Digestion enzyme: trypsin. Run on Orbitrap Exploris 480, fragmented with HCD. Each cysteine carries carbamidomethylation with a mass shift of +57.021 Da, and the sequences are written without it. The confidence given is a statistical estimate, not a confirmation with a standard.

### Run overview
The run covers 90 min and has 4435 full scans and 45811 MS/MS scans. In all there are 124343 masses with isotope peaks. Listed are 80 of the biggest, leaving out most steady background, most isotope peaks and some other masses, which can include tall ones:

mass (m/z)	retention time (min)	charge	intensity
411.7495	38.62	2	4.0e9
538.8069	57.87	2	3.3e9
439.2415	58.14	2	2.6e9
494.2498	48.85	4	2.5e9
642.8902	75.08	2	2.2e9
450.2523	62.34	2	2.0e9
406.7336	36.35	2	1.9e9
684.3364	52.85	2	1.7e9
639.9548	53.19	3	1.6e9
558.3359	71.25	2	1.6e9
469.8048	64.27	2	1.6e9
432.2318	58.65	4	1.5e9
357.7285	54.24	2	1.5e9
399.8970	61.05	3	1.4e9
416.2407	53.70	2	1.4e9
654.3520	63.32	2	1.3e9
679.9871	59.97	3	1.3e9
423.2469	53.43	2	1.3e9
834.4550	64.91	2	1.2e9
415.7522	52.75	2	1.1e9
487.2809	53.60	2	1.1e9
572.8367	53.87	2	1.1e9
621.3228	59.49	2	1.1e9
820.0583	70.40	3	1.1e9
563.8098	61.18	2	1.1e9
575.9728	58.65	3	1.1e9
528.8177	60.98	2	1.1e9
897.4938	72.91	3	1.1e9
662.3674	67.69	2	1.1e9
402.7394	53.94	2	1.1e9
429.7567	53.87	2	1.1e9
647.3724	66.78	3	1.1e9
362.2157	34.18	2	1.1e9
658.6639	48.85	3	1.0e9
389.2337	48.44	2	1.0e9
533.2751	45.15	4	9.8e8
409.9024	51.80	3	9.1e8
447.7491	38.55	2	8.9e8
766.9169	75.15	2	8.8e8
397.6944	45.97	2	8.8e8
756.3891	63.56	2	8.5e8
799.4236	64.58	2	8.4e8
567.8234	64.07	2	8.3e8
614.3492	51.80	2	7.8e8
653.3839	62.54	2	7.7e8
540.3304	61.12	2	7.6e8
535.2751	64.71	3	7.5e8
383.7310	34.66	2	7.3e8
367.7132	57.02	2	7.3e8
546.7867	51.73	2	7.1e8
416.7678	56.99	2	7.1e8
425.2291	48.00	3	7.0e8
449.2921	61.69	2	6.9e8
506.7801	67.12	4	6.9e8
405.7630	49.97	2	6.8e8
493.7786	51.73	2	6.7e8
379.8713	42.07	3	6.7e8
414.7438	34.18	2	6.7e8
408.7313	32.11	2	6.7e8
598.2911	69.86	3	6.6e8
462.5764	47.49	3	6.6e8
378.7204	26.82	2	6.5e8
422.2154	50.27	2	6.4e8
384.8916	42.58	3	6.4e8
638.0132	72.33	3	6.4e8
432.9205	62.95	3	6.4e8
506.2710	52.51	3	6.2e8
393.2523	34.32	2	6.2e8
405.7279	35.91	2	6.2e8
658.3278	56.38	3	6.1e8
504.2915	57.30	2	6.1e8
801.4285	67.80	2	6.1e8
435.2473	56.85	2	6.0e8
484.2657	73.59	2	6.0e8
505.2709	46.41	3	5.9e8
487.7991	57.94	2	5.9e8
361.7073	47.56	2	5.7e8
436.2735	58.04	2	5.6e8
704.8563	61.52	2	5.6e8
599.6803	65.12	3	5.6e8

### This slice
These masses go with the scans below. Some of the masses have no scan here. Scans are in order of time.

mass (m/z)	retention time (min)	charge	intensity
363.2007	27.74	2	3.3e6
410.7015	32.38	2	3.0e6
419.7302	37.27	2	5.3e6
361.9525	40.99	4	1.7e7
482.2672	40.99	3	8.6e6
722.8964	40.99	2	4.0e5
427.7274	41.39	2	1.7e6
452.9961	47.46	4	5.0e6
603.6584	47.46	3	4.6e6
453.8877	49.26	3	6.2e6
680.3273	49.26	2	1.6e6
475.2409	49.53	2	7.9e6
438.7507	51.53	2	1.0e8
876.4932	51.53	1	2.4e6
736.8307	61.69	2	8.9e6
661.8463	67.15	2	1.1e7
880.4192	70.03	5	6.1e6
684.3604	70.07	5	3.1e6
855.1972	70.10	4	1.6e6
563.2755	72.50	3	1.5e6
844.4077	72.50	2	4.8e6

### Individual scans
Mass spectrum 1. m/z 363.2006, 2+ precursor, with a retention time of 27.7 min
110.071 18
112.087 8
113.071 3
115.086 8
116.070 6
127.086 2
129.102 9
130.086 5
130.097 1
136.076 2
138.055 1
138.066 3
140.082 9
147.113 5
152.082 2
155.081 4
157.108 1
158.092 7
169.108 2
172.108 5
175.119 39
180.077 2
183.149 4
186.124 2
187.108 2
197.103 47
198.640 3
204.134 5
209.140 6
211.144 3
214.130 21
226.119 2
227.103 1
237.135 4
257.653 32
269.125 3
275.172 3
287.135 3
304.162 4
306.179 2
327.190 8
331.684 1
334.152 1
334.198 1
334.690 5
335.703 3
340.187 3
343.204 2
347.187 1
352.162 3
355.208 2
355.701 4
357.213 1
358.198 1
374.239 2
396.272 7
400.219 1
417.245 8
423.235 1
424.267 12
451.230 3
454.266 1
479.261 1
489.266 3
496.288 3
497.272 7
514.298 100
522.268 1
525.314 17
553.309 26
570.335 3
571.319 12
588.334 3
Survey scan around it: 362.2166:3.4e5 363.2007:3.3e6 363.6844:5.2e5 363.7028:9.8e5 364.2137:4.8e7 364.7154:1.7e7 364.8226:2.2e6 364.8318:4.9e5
Peak identities: y(1) = 147.113; y(2) = 204.134; y(3) = 275.172; y(4) = 374.239; y(5) = 489.266; y(6) = 588.334; b(2) = 237.135; b(3) = 352.162; b(4) = 451.230; b(4)^2 = 226.119; b(5) = 522.268; y(1)-H2O = 129.102; y(1)-NH3 = 130.086; y(2)-H2O = 186.124; y(2)-NH3 = 187.108; y(4)-NH3 = 357.213; b(3)-H2O = 334.152; a(2) = 209.140; a(4) = 423.235; imm(H) = 110.071
Putative peptide: HVDVAGK
Est. probability: 0.90

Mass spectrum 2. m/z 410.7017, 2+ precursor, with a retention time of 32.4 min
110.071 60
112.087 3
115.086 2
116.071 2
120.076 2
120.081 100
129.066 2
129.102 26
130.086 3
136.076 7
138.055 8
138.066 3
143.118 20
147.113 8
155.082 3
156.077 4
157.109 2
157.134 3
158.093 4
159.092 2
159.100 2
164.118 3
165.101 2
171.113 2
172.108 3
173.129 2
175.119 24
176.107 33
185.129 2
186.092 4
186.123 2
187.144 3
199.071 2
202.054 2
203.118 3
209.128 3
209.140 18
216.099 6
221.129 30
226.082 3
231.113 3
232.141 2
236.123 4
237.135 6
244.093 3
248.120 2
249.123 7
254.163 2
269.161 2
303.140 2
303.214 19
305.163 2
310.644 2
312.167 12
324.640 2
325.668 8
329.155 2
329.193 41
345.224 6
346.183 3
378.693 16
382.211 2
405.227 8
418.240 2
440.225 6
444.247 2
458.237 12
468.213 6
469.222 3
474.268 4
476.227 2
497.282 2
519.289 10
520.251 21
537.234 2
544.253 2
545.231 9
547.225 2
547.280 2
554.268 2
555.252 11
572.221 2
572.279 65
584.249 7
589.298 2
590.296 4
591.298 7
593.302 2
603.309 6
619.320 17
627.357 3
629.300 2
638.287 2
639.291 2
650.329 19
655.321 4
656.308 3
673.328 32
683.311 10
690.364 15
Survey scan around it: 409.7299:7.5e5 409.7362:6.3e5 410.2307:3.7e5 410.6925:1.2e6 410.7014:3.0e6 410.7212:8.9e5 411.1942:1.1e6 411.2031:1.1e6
Peak identities: y(1) = 175.119; y(2) = 232.141; y(3) = 329.193; y(4) = 458.237; y(5) = 572.279; y(6) = 673.328; b(2) = 249.123; y(1)-H2O = 157.109; y(1)-NH3 = 158.093; y(3)-NH3 = 312.167; y(4)-H2O = 440.225; y(5)-H2O = 554.268; y(5)-NH3 = 555.252; y(6)-H2O = 655.321; b(2)-H2O = 231.113; a(2) = 221.129; PG internal = 155.082; TN internal = 216.099; NE-H2O internal = 226.082; NE internal = 244.093; imm(R-NH3) = 112.087; imm(F) = 120.081
Putative peptide: FTNEPGR
Est. probability: 0.99

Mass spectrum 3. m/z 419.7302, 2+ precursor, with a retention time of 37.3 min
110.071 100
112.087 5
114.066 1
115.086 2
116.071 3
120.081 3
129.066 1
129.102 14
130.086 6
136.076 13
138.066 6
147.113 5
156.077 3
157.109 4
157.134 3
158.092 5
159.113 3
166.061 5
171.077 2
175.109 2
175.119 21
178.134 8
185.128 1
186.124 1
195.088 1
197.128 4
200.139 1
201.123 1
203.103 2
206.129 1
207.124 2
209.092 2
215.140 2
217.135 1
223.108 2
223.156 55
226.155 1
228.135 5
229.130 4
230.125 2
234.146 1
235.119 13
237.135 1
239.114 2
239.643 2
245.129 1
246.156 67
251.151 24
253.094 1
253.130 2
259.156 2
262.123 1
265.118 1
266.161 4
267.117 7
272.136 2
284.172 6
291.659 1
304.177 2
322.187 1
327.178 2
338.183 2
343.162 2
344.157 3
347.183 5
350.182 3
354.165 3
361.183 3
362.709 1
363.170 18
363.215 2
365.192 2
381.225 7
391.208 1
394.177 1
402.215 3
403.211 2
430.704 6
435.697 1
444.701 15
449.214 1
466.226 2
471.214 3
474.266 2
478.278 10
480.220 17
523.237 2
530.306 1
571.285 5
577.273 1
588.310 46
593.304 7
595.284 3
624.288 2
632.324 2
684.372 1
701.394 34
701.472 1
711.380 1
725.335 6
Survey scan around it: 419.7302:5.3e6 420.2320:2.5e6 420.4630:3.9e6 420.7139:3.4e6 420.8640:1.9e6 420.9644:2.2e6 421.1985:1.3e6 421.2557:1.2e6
Peak identities: y(1) = 175.119; y(2) = 246.156; y(3) = 361.183; y(4) = 474.266; y(5) = 588.310; y(6) = 701.394; b(2) = 251.151; b(3) = 365.192; b(4) = 478.278; b(4)^2 = 239.643; b(5) = 593.304; y(1)-H2O = 157.109; y(1)-NH3 = 158.092; y(2)-NH3 = 229.130; y(3)-NH3 = 344.157; y(5)-NH3 = 571.285; y(6)-NH3 = 684.372; b(3)-H2O = 347.183; a(2) = 223.156; IN-CO internal = 200.139; IN internal = 228.135; NLD internal = 343.162; imm(H) = 110.071; imm(R-NH3) = 112.087
Putative peptide: HINLDAR
Est. probability: 0.99

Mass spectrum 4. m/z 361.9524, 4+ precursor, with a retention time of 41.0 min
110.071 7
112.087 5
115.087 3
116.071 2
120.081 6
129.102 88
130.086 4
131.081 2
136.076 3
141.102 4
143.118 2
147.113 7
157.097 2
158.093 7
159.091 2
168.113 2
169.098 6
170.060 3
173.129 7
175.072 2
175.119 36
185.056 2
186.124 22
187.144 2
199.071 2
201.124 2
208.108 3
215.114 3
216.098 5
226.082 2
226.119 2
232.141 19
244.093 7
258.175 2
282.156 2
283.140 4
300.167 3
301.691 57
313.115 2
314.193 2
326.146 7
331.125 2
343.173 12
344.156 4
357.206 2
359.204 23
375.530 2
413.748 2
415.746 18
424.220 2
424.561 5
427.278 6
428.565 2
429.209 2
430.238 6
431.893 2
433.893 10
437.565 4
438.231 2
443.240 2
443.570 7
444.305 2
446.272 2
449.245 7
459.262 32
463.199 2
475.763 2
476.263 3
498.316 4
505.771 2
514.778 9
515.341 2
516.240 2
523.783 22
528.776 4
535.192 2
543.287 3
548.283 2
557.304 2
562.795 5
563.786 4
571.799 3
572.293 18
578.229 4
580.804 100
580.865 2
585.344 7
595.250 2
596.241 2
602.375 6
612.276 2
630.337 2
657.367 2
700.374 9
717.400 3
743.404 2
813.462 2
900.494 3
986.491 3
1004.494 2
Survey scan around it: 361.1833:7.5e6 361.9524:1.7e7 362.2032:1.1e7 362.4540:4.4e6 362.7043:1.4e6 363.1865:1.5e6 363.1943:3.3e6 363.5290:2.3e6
Peak identities: y(1) = 175.119; y(3) = 444.305; y(4) = 515.341; y(4)^2 = 258.175; y(5) = 602.375; y(5)^2 = 301.691; y(6) = 717.400; y(6)^2 = 359.204; y(7)^2 = 415.746; y(8)^2 = 459.262; y(9)^2 = 523.783; y(10)^2 = 580.804; y(11)^3 = 430.238; y(12)^3 = 449.245; b(2) = 157.097; y(1)-NH3 = 158.093; y(2)-NH3 = 314.193; y(3)-NH3 = 427.278; y(4)-NH3 = 498.316; y(5)-NH3 = 585.344; y(6)-NH3 = 700.374; y(7)-NH3 = 813.462; y(8)-NH3 = 900.494; y(9)-H2O^2 = 514.778; y(10)-H2O^2 = 571.799; y(10)-NH3^2 = 572.293; a(2) = 129.102; SL-CO internal = 173.129; GK internal = 186.124; SL internal = 201.124; NE-CO internal = 216.098; NE-H2O internal = 226.082; NE internal = 244.093; GKN internal = 300.167; NES-H2O internal = 313.115; NES internal = 331.125; GKNE internal = 429.209; imm(R-NH3) = 112.087
Putative peptide: VGKNESLDSALRR
Est. probability: 0.99

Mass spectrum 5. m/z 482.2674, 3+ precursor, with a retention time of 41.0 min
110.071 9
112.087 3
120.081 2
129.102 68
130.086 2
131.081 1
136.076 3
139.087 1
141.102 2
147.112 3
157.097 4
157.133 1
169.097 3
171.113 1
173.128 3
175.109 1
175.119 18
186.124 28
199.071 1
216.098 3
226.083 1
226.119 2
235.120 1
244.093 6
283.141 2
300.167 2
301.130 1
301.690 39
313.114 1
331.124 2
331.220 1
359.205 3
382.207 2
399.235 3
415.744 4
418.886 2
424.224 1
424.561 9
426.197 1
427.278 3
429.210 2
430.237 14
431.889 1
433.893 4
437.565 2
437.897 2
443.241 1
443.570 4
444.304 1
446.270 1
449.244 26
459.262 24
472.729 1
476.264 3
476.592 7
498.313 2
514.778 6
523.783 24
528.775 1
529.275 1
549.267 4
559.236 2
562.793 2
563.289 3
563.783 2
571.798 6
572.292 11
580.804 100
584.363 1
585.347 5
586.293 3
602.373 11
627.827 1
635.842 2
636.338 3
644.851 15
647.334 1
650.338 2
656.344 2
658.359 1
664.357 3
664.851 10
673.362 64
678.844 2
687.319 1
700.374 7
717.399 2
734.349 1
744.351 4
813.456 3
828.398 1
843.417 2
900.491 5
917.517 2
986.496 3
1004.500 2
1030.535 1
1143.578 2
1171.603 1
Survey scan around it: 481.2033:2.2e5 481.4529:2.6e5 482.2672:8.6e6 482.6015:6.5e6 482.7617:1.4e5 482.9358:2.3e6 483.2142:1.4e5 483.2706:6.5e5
The same neutral mass as scan 4, at another charge and at about the same time. The peaks in common include that scan's y(6), y(6)^2, y(7)^2, y(8)^2, y(9)^2, y(10)^2, y(11)^3 and y(12)^3.
Peak identities: y(1) = 175.119; y(2) = 331.220; y(3) = 444.304; y(5) = 602.373; y(5)^2 = 301.690; y(6) = 717.399; y(6)^2 = 359.205; y(7)^2 = 415.744; y(8) = 917.517; y(8)^2 = 459.262; y(9)^2 = 523.783; y(10)^2 = 580.804; y(11)^2 = 644.851; y(11)^3 = 430.237; y(12)^2 = 673.362; y(12)^3 = 449.244; b(2) = 157.097; b(4) = 399.235; b(8) = 843.417; b(12)^2 = 635.842; y(3)-NH3 = 427.278; y(4)-NH3 = 498.313; y(5)-H2O = 584.363; y(5)-NH3 = 585.347; y(6)-NH3 = 700.374; y(7)-NH3 = 813.456; y(8)-NH3 = 900.491; y(9)-H2O^2 = 514.778; y(10)-NH3 = 1143.578; y(10)-H2O^2 = 571.798; y(10)-NH3^2 = 572.292; y(11)-NH3^2 = 636.338; y(12)-H2O^2 = 664.357; y(12)-NH3^2 = 664.851; b(2)-H2O = 139.087; b(4)-NH3 = 382.207; a(2) = 129.102; p-H2O^3 = 476.264; p-NH3^3 = 476.592; GK internal = 186.124; NE-CO internal = 216.098; NE-H2O internal = 226.083; NE internal = 244.093; GKN internal = 300.167; NES-H2O internal = 313.114; NES internal = 331.124; GKNE internal = 429.210; imm(R-NH3) = 112.087
Putative peptide: VGKNESLDSALRR
Est. probability: 0.99

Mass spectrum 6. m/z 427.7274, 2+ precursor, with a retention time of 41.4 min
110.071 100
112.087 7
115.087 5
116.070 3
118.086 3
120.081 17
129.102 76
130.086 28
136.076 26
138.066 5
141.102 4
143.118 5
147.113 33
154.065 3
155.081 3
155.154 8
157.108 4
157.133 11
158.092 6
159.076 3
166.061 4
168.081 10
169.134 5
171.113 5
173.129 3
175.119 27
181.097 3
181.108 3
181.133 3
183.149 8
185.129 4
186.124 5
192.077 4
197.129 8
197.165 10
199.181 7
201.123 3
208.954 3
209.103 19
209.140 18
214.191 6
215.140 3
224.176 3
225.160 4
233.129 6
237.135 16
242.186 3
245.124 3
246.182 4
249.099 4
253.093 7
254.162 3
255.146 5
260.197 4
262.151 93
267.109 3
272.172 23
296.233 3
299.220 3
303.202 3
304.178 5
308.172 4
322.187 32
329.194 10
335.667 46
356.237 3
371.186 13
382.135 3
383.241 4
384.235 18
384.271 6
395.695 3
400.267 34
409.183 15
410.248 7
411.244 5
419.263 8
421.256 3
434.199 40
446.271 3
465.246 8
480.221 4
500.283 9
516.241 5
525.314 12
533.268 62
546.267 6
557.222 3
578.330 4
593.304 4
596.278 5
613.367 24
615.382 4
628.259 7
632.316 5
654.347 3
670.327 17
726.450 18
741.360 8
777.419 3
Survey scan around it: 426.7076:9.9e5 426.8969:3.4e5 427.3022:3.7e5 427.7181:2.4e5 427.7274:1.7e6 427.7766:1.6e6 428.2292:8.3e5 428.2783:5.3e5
Peak identities: y(1) = 175.119; y(2) = 262.151; y(4) = 434.199; y(5) = 533.268; y(6) = 670.327; y(6)^2 = 335.667; y(7) = 741.360; y(7)^2 = 371.186; b(2) = 185.129; b(3) = 322.187; b(4) = 421.256; b(6) = 593.304; y(1)-H2O = 157.108; y(1)-NH3 = 158.092; y(2)-NH3 = 245.124; y(5)-NH3 = 516.241; b(3)-H2O = 304.178; a(2) = 157.133; AH-CO internal = 181.108; AH internal = 209.103; HV-CO internal = 209.140; HV internal = 237.135; AHV internal = 308.172; HVGD internal = 409.183; imm(H) = 110.071; imm(R-NH3) = 112.087
Putative peptide: LAHVGDSR
Est. probability: 0.99

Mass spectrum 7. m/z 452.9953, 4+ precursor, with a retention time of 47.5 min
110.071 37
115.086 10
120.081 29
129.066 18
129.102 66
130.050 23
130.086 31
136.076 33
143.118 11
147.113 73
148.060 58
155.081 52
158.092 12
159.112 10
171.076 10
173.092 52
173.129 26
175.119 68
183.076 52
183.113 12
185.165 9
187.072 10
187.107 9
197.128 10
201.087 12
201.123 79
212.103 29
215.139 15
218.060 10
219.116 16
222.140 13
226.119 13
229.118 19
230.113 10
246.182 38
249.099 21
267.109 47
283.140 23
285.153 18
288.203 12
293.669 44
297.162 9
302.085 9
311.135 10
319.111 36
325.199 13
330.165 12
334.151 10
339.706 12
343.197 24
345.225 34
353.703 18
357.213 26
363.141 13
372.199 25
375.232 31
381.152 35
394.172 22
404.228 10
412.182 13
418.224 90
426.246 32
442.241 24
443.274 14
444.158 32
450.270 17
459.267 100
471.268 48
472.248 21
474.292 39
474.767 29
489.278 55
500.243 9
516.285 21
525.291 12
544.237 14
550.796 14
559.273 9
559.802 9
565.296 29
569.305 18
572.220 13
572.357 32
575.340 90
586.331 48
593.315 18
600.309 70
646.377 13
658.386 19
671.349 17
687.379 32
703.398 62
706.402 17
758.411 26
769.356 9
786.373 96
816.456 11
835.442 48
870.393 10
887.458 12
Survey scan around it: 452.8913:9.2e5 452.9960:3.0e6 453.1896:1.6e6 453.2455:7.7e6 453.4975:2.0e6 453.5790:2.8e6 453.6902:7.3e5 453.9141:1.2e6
Peak identities: y(1) = 175.119; y(2) = 288.203; y(3) = 375.232; y(4) = 489.278; y(5) = 586.331; y(5)^2 = 293.669; b(5) = 593.315; b(5)^2 = 297.162; b(6) = 706.402; b(6)^2 = 353.703; b(7) = 835.442; b(7)^2 = 418.224; b(8)^2 = 474.767; b(9)^2 = 525.291; y(1)-NH3 = 158.092; y(4)-H2O = 471.268; y(4)-NH3 = 472.248; y(5)-NH3 = 569.305; y(5)-NH3^2 = 285.153; b(9)-H2O^2 = 516.285; b(10)-H2O^2 = 559.802; a(2) = 143.118; imm(H) = 110.071
Putative peptide: LGRHEIEITSSPNSLR
Est. probability: 0.99

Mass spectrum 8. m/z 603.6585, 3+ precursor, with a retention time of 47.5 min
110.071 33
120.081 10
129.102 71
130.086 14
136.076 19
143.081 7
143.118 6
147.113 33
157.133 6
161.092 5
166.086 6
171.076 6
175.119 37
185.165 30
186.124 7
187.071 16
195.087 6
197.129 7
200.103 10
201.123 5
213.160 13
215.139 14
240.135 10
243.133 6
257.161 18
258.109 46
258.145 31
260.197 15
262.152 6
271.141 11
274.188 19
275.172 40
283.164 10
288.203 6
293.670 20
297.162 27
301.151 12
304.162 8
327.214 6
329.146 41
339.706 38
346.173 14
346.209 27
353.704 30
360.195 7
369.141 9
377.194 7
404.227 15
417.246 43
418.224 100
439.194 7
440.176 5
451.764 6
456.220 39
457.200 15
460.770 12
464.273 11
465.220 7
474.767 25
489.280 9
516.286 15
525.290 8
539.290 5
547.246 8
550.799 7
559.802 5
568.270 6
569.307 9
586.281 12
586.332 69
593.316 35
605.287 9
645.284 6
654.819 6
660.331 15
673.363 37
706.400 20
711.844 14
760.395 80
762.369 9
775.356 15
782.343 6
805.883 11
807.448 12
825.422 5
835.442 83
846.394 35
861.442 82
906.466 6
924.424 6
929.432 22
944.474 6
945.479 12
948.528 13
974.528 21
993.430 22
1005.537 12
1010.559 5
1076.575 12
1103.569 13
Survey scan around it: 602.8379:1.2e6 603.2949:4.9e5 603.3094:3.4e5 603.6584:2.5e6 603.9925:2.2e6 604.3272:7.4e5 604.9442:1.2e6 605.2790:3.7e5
Same neutral mass as scan 7, in a different charge state and at about the same time. The peaks in common include scan 7's b(7)^2, b(8)^2, b(9)^2, y(1), y(2), y(4), y(5) and y(5)^2.
Peak identities: y(1) = 175.119; y(2) = 288.203; y(4) = 489.280; y(5) = 586.332; y(5)^2 = 293.670; y(6) = 673.363; y(7) = 760.395; y(8) = 861.442; y(9) = 974.528; y(10) = 1103.569; b(3) = 327.214; b(4) = 464.273; b(5) = 593.316; b(5)^2 = 297.162; b(6) = 706.400; b(6)^2 = 353.704; b(7) = 835.442; b(7)^2 = 418.224; b(8) = 948.528; b(8)^2 = 474.767; b(9)^2 = 525.290; y(5)-NH3 = 569.307; b(9)-H2O^2 = 516.286; b(10)-H2O^2 = 559.802; a(2) = 143.118; a(7) = 807.448; IT-H2O internal = 197.129; SL internal = 201.123; IT internal = 215.139; EI internal = 243.133; imm(H) = 110.071
Putative peptide: LGRHEIEITSSPNSLR
Est. probability: 0.99

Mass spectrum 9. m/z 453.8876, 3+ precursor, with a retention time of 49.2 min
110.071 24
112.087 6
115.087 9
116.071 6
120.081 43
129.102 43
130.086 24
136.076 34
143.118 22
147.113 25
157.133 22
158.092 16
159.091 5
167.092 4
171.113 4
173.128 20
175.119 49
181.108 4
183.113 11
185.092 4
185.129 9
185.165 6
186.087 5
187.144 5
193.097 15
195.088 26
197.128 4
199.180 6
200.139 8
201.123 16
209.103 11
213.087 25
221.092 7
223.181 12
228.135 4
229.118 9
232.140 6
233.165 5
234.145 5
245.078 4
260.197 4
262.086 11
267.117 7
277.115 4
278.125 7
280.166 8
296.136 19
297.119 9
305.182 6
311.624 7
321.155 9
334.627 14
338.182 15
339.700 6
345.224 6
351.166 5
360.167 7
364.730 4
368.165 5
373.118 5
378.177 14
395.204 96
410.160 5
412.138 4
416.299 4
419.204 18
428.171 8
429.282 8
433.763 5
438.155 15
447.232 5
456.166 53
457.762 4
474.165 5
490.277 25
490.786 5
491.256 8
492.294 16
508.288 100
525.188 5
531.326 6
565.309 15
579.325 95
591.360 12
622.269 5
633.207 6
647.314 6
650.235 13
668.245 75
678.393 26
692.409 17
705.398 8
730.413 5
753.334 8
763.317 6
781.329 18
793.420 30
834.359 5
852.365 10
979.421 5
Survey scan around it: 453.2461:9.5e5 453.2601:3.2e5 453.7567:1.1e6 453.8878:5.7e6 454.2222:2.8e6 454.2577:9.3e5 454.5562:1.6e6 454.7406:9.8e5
Peak identities: y(1) = 175.119; y(2) = 338.182; y(3) = 395.204; y(4) = 508.288; y(5) = 579.325; y(6) = 692.409; b(2) = 195.088; b(3) = 296.136; b(4) = 456.166; b(5)^2 = 277.115; b(6) = 668.245; b(6)^2 = 334.627; b(7) = 781.329; b(8) = 852.365; y(1)-NH3 = 158.092; y(2)-NH3 = 321.155; y(3)-NH3 = 378.177; y(4)-H2O = 490.277; y(4)-NH3 = 491.256; b(3)-H2O = 278.125; b(4)-H2O = 438.155; b(6)-H2O = 650.235; b(7)-H2O = 763.317; b(8)-H2O = 834.359; a(2) = 167.092; a(4) = 428.171; a(7) = 753.334; LG-CO internal = 143.118; IA-CO internal = 157.133; LG internal = 171.113; PD-CO internal = 185.092; IA internal = 185.129; GY-CO internal = 193.097; DI-CO internal = 201.123; PD internal = 213.087; GY internal = 221.092; DI internal = 229.118; TC internal = 262.086; CPD internal = 373.118; TCPD internal = 474.165; imm(H) = 110.071; imm(R-NH3) = 112.087; imm(Y) = 136.076
Putative peptide: GHTCPDIALGYR
Est. probability: 0.99

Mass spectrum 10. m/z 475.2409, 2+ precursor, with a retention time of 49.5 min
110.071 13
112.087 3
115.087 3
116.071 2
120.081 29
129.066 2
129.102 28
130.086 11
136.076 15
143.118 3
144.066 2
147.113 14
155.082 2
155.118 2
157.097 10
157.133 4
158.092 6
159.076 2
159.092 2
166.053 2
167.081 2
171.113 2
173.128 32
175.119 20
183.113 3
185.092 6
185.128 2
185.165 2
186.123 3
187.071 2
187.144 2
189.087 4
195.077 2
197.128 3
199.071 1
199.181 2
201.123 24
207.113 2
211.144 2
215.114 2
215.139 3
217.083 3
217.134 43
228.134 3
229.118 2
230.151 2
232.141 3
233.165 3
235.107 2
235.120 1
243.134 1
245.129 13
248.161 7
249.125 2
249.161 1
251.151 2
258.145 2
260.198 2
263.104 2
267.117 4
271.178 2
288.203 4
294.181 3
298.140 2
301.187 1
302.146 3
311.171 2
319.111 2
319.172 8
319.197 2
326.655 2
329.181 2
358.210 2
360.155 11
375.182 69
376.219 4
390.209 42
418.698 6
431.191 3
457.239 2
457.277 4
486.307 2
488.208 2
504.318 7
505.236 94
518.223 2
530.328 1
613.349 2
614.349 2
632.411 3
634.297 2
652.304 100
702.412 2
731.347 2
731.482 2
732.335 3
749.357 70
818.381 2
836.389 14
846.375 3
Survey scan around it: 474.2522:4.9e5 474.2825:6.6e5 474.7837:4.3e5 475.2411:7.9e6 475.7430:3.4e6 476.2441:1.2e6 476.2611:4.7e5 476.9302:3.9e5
Peak identities: y(1) = 175.119; y(2) = 232.141; y(3) = 319.172; y(4) = 390.209; y(5) = 505.236; y(6) = 652.304; y(6)^2 = 326.655; y(7) = 749.357; y(7)^2 = 375.182; y(8) = 836.389; y(8)^2 = 418.698; b(2) = 201.123; y(1)-NH3 = 158.092; y(2)-NH3 = 215.114; y(3)-NH3 = 302.146; y(5)-NH3 = 488.208; y(6)-H2O = 634.297; y(7)-H2O = 731.347; y(7)-NH3 = 732.335; y(8)-H2O = 818.381; b(2)-H2O = 183.113; a(2) = 173.128; SP-CO internal = 157.097; AS internal = 159.076; SP-H2O internal = 167.081; SP internal = 185.092; DA internal = 187.071; PF-CO internal = 217.134; FD-CO internal = 235.107; PF internal = 245.129; FD internal = 263.104; PFD internal = 360.155; PFDA internal = 431.191; PFDAS internal = 518.223; imm(R-NH3) = 112.087; imm(F) = 120.081
Putative peptide: ISPFDASGR
Est. probability: 0.99

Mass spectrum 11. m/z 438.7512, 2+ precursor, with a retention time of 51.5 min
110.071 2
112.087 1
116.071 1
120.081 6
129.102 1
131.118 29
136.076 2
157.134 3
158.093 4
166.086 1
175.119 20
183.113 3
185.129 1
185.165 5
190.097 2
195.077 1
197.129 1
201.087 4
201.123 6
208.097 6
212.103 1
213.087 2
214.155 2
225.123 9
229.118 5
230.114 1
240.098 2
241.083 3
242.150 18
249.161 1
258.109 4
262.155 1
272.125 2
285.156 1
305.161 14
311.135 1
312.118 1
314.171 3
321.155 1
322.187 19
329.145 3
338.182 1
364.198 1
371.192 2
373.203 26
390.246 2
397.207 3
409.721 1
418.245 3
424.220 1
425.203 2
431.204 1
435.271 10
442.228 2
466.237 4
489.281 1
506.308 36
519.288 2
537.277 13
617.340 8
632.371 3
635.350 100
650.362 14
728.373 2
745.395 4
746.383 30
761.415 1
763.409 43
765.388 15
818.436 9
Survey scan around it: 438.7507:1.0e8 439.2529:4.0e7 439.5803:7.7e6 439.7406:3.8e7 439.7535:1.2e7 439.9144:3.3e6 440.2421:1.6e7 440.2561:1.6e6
Peak identities: y(1) = 175.119; y(2) = 322.187; y(3) = 435.271; y(4) = 506.308; y(5) = 635.350; y(6) = 763.409; b(2) = 242.150; b(3) = 371.192; b(4) = 442.228; y(1)-NH3 = 158.093; y(2)-NH3 = 305.161; y(3)-NH3 = 418.245; y(4)-NH3 = 489.281; y(5)-H2O = 617.340; y(6)-H2O = 745.395; y(6)-NH3 = 746.383; y(6)-H2O^2 = 373.203; b(2)-NH3 = 225.123; b(4)-H2O = 424.220; b(4)-NH3 = 425.203; a(2) = 214.155; AI-CO internal = 157.134; AI internal = 185.129; EA internal = 201.087; QE-CO internal = 230.114; QE-H2O internal = 240.098; QE internal = 258.109; QEA-H2O internal = 311.135; EAI internal = 314.171; QEA internal = 329.145; imm(R-NH3) = 112.087; imm(F) = 120.081
Putative peptide: IQEAIFR
Est. probability: 0.99

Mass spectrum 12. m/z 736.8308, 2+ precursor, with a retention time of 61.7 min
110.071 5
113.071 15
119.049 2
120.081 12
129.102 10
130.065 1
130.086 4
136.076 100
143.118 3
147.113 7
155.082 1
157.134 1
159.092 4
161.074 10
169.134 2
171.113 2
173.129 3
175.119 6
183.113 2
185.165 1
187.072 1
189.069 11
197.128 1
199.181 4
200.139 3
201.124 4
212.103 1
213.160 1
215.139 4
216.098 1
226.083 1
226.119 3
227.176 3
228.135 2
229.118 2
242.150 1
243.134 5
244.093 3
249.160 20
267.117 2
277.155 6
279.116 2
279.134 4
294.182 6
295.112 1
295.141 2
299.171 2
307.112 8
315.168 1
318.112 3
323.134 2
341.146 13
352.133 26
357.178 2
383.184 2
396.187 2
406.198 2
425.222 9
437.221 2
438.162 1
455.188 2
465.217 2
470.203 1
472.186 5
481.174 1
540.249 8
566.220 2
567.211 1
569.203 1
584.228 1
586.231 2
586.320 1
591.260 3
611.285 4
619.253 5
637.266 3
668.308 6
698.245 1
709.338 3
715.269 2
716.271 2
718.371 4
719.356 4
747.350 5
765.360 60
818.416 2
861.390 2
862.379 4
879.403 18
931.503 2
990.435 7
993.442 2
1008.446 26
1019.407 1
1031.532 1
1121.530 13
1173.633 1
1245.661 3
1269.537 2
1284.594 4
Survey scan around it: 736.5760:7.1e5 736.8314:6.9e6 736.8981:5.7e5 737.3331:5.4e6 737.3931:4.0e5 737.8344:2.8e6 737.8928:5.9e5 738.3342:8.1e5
Peak identities: y(1) = 147.113; y(2) = 294.182; y(3) = 425.222; y(4) = 540.249; y(5) = 611.285; y(6) = 668.308; y(7) = 765.360; y(7)^2 = 383.184; y(8) = 879.403; y(9) = 1008.446; y(10) = 1121.530; y(11) = 1284.594; b(2) = 189.069; b(3) = 352.133; b(4) = 465.217; b(8) = 862.379; y(1)-H2O = 129.102; y(1)-NH3 = 130.086; y(2)-NH3 = 277.155; y(7)-H2O = 747.350; y(8)-H2O = 861.390; y(9)-H2O = 990.435; a(2) = 161.074; a(4) = 437.221; PG internal = 155.082; AD internal = 187.072; NP internal = 212.103; IE-CO internal = 215.139; EN-CO internal = 216.098; EN-H2O internal = 226.083; PGA internal = 226.119; IE internal = 243.134; EN internal = 244.093; MY-CO internal = 267.117; MF internal = 279.116; MY internal = 295.112; ADM internal = 318.112; ENP-H2O internal = 323.134; ENP internal = 341.146; IEN internal = 357.178; YIE internal = 406.198; PGADM internal = 472.186; PGADMF internal = 619.253; imm(F) = 120.081; imm(Y) = 136.076
Putative peptide: GMYIENPGADMFK
Est. probability: 0.99

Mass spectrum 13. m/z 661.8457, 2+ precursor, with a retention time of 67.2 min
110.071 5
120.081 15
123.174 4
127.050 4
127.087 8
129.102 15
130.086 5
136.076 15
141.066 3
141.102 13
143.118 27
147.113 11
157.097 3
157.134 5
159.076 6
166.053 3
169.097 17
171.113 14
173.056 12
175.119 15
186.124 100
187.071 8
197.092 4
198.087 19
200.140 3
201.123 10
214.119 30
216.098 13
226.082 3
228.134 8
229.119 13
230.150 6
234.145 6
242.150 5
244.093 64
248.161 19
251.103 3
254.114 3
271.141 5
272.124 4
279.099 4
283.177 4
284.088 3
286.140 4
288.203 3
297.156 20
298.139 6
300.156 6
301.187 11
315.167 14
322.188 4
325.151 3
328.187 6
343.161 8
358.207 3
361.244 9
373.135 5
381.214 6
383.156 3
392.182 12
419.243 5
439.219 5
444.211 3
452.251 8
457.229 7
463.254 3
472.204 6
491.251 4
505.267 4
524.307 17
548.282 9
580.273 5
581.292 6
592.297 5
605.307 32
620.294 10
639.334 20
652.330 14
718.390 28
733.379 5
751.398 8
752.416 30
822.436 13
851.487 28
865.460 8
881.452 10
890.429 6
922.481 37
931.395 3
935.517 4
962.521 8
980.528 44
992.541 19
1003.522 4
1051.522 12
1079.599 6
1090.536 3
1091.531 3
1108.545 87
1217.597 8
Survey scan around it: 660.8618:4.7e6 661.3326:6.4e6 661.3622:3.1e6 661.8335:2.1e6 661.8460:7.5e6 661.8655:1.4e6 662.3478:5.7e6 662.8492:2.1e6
Peak identities: y(1) = 147.113; y(2) = 248.161; y(3) = 361.244; y(4) = 524.307; y(5) = 639.334; y(6) = 752.416; y(7) = 851.487; y(8) = 980.528; y(9) = 1079.599; b(2) = 173.056; b(3) = 244.093; b(4) = 343.161; b(5) = 472.204; y(1)-H2O = 129.102; y(1)-NH3 = 130.086; y(2)-H2O = 230.150; y(8)-H2O = 962.521; b(3)-H2O = 226.082; b(4)-H2O = 325.151; a(3) = 216.098; a(4) = 315.167; a(5) = 444.211; DAV internal = 286.140; AVE internal = 300.156; VEV internal = 328.187; LDY internal = 392.182; EVLD internal = 457.229; VLDY internal = 491.251; LDYI internal = 505.267; imm(Y) = 136.076
Putative peptide: GDAVEVLDYITK
Est. probability: 0.99

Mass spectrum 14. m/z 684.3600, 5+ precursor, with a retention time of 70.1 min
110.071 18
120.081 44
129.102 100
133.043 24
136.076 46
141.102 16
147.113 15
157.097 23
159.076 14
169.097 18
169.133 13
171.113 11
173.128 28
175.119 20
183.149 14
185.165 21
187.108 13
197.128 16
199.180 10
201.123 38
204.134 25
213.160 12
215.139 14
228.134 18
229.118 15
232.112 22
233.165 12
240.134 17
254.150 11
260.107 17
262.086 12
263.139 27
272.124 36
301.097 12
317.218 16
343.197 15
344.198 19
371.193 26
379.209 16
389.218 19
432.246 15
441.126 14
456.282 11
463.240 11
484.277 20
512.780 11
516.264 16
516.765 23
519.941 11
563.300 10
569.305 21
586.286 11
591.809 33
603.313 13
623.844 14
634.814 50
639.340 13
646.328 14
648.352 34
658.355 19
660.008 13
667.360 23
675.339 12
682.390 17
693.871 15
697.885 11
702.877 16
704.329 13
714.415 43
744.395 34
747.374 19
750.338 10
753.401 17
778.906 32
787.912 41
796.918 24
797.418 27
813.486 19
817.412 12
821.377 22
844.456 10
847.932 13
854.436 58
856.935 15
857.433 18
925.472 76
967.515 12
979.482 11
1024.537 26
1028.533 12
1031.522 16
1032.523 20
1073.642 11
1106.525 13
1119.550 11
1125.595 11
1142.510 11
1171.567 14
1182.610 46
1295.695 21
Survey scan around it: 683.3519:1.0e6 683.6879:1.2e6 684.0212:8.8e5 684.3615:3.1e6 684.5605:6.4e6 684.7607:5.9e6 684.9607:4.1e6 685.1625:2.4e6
Peak identities: y(1) = 147.113; y(2) = 204.134; y(3) = 317.218; y(4) = 432.246; y(5) = 569.305; y(6) = 682.390; y(6)^3 = 228.134; y(7) = 797.418; y(8) = 854.436; y(9) = 925.472; y(9)^2 = 463.240; y(10) = 1024.537; y(10)^2 = 512.780; y(11) = 1125.595; y(11)^2 = 563.300; y(12) = 1182.610; y(12)^2 = 591.809; y(13) = 1295.695; y(13)^2 = 648.352; y(14)^2 = 697.885; y(17)^2 = 856.935; b(2) = 157.097; b(3) = 272.124; b(4) = 371.193; b(5) = 484.277; b(12)^2 = 623.844; b(13)^2 = 667.360; b(14)^2 = 702.877; b(15)^2 = 753.401; b(16)^2 = 796.918; b(20)^3 = 675.339; y(2)-NH3 = 187.108; y(13)-H2O^2 = 639.340; y(17)-H2O^2 = 847.932; b(13)-H2O^2 = 658.355; b(14)-H2O^2 = 693.871; b(15)-H2O^2 = 744.395; b(16)-H2O^2 = 787.912; b(17)-H2O^2 = 844.456; a(2) = 129.102; a(4) = 343.197; a(5) = 456.282; TG internal = 159.076; LG internal = 171.113; SL-CO internal = 173.128; VL-CO internal = 185.165; LT-H2O internal = 197.128; SL internal = 201.123; VL internal = 213.160; LT internal = 215.139; DL internal = 229.118; CV-CO internal = 232.112; CV internal = 260.107; TC internal = 262.086; imm(H) = 110.071; imm(C(cam)) = 133.043; y(17)^2 isotope = 857.433
Putative peptide: GVDVLKPHLTGESATSLGTCVIGTVAGDLHDIGK
Est. probability: 0.99

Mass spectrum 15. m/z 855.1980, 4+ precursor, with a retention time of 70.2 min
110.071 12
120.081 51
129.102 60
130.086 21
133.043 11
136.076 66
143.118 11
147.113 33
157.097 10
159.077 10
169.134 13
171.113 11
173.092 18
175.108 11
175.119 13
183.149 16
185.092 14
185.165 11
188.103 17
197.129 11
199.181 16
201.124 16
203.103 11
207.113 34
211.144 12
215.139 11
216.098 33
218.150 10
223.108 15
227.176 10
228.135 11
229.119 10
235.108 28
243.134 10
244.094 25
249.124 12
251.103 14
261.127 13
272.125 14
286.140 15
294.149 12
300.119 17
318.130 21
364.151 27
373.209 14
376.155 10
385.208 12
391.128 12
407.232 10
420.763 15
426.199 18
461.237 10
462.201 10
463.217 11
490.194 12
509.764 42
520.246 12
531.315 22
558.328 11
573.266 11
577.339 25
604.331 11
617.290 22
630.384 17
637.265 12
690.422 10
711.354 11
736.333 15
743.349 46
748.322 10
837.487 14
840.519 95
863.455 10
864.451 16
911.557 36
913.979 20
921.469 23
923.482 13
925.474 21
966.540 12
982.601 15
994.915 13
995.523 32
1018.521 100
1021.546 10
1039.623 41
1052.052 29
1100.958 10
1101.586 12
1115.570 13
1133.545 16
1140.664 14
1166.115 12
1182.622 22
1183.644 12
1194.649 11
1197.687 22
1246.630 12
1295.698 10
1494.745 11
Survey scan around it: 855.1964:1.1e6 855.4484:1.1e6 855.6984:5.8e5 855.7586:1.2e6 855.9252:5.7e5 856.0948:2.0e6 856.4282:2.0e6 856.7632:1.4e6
The same neutral mass as scan 14, in a different charge state and at about the same time. Recurring here: that scan's b(2), b(3), y(1), y(6)^3, y(9), y(12) and y(13).
Peak identities: y(1) = 147.113; y(6)^3 = 228.135; y(9) = 925.474; y(12) = 1182.622; y(13) = 1295.698; b(2) = 157.097; b(3) = 272.125; y(1)-NH3 = 130.086; b(19)-H2O^2 = 923.482; a(2) = 129.102; imm(H) = 110.071; imm(C(cam)) = 133.043
Putative peptide: GVDVLKPHLTGESATSLGTCVIGTVAGDLHDIGK
Est. probability: 0.60

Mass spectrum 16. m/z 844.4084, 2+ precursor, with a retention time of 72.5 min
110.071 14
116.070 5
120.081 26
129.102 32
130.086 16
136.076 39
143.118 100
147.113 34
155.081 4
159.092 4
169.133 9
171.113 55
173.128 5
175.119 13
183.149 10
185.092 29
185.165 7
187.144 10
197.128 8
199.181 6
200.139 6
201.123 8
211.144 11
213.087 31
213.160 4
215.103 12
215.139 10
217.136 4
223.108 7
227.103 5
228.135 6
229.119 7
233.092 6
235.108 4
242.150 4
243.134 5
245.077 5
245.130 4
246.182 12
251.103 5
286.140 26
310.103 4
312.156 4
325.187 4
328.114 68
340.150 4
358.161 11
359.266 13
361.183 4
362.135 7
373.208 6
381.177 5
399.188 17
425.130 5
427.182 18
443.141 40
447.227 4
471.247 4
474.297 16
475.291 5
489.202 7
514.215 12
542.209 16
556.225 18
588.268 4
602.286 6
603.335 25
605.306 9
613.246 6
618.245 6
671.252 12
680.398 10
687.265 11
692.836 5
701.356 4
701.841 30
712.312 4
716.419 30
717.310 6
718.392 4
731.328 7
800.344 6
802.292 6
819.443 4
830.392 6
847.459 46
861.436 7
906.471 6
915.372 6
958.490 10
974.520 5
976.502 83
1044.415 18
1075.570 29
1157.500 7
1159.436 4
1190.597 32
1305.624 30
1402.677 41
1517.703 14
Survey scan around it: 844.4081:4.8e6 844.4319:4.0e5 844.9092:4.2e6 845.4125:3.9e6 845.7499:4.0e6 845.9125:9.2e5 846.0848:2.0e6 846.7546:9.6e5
Peak identities: y(1) = 147.113; y(2) = 246.182; y(3) = 359.266; y(4) = 474.297; y(5) = 603.335; y(6) = 716.419; y(7) = 847.459; y(8) = 976.502; y(9) = 1075.570; y(10) = 1190.597; y(11) = 1305.624; y(12) = 1402.677; y(12)^2 = 701.841; y(13) = 1517.703; b(2) = 171.113; b(3) = 286.140; b(6) = 613.246; b(7) = 712.312; y(1)-H2O = 129.102; y(1)-NH3 = 130.086; y(8)-H2O = 958.490; y(12)-H2O^2 = 692.836; a(2) = 143.118; DP-CO internal = 185.092; LV-CO internal = 185.165; VE-CO internal = 201.123; DP internal = 213.087; LV internal = 213.160; VD internal = 215.103; LE-CO internal = 215.139; ML-CO internal = 217.136; VE internal = 229.119; LE internal = 243.134; ED internal = 245.077; ML internal = 245.130; VDP internal = 312.156; DPD internal = 328.114; LED-H2O internal = 340.150; LED internal = 358.161; VDPD internal = 427.182; DPDD internal = 443.141; LEDL internal = 471.247; MLED internal = 489.202; PDDVE internal = 556.225; PDDVEM internal = 687.265
Putative peptide: AVDPDDVEMLEDLVK
Est. probability: 0.99

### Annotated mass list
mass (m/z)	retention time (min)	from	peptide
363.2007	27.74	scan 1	HVDVAGK
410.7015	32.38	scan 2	FTNEPGR
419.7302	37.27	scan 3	HINLDAR
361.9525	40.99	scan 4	VGKNESLDSALRR
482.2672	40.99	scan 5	VGKNESLDSALRR
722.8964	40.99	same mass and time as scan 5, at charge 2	VGKNESLDSALRR
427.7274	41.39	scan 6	LAHVGDSR
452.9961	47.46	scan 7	LGRHEIEITSSPNSLR
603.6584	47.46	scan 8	LGRHEIEITSSPNSLR
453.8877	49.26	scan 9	GHTCPDIALGYR
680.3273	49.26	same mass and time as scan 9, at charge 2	GHTCPDIALGYR
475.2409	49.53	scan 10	ISPFDASGR
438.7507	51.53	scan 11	IQEAIFR
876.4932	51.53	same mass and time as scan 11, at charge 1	IQEAIFR
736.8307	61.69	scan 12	GMYIENPGADMFK
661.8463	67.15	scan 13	GDAVEVLDYITK
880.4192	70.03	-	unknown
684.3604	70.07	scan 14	GVDVLKPHLTGESATSLGTCVIGTVAGDLHDIGK
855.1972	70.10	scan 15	GVDVLKPHLTGESATSLGTCVIGTVAGDLHDIGK (uncertain)
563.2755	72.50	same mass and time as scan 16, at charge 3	AVDPDDVEMLEDLVK
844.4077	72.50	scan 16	AVDPDDVEMLEDLVK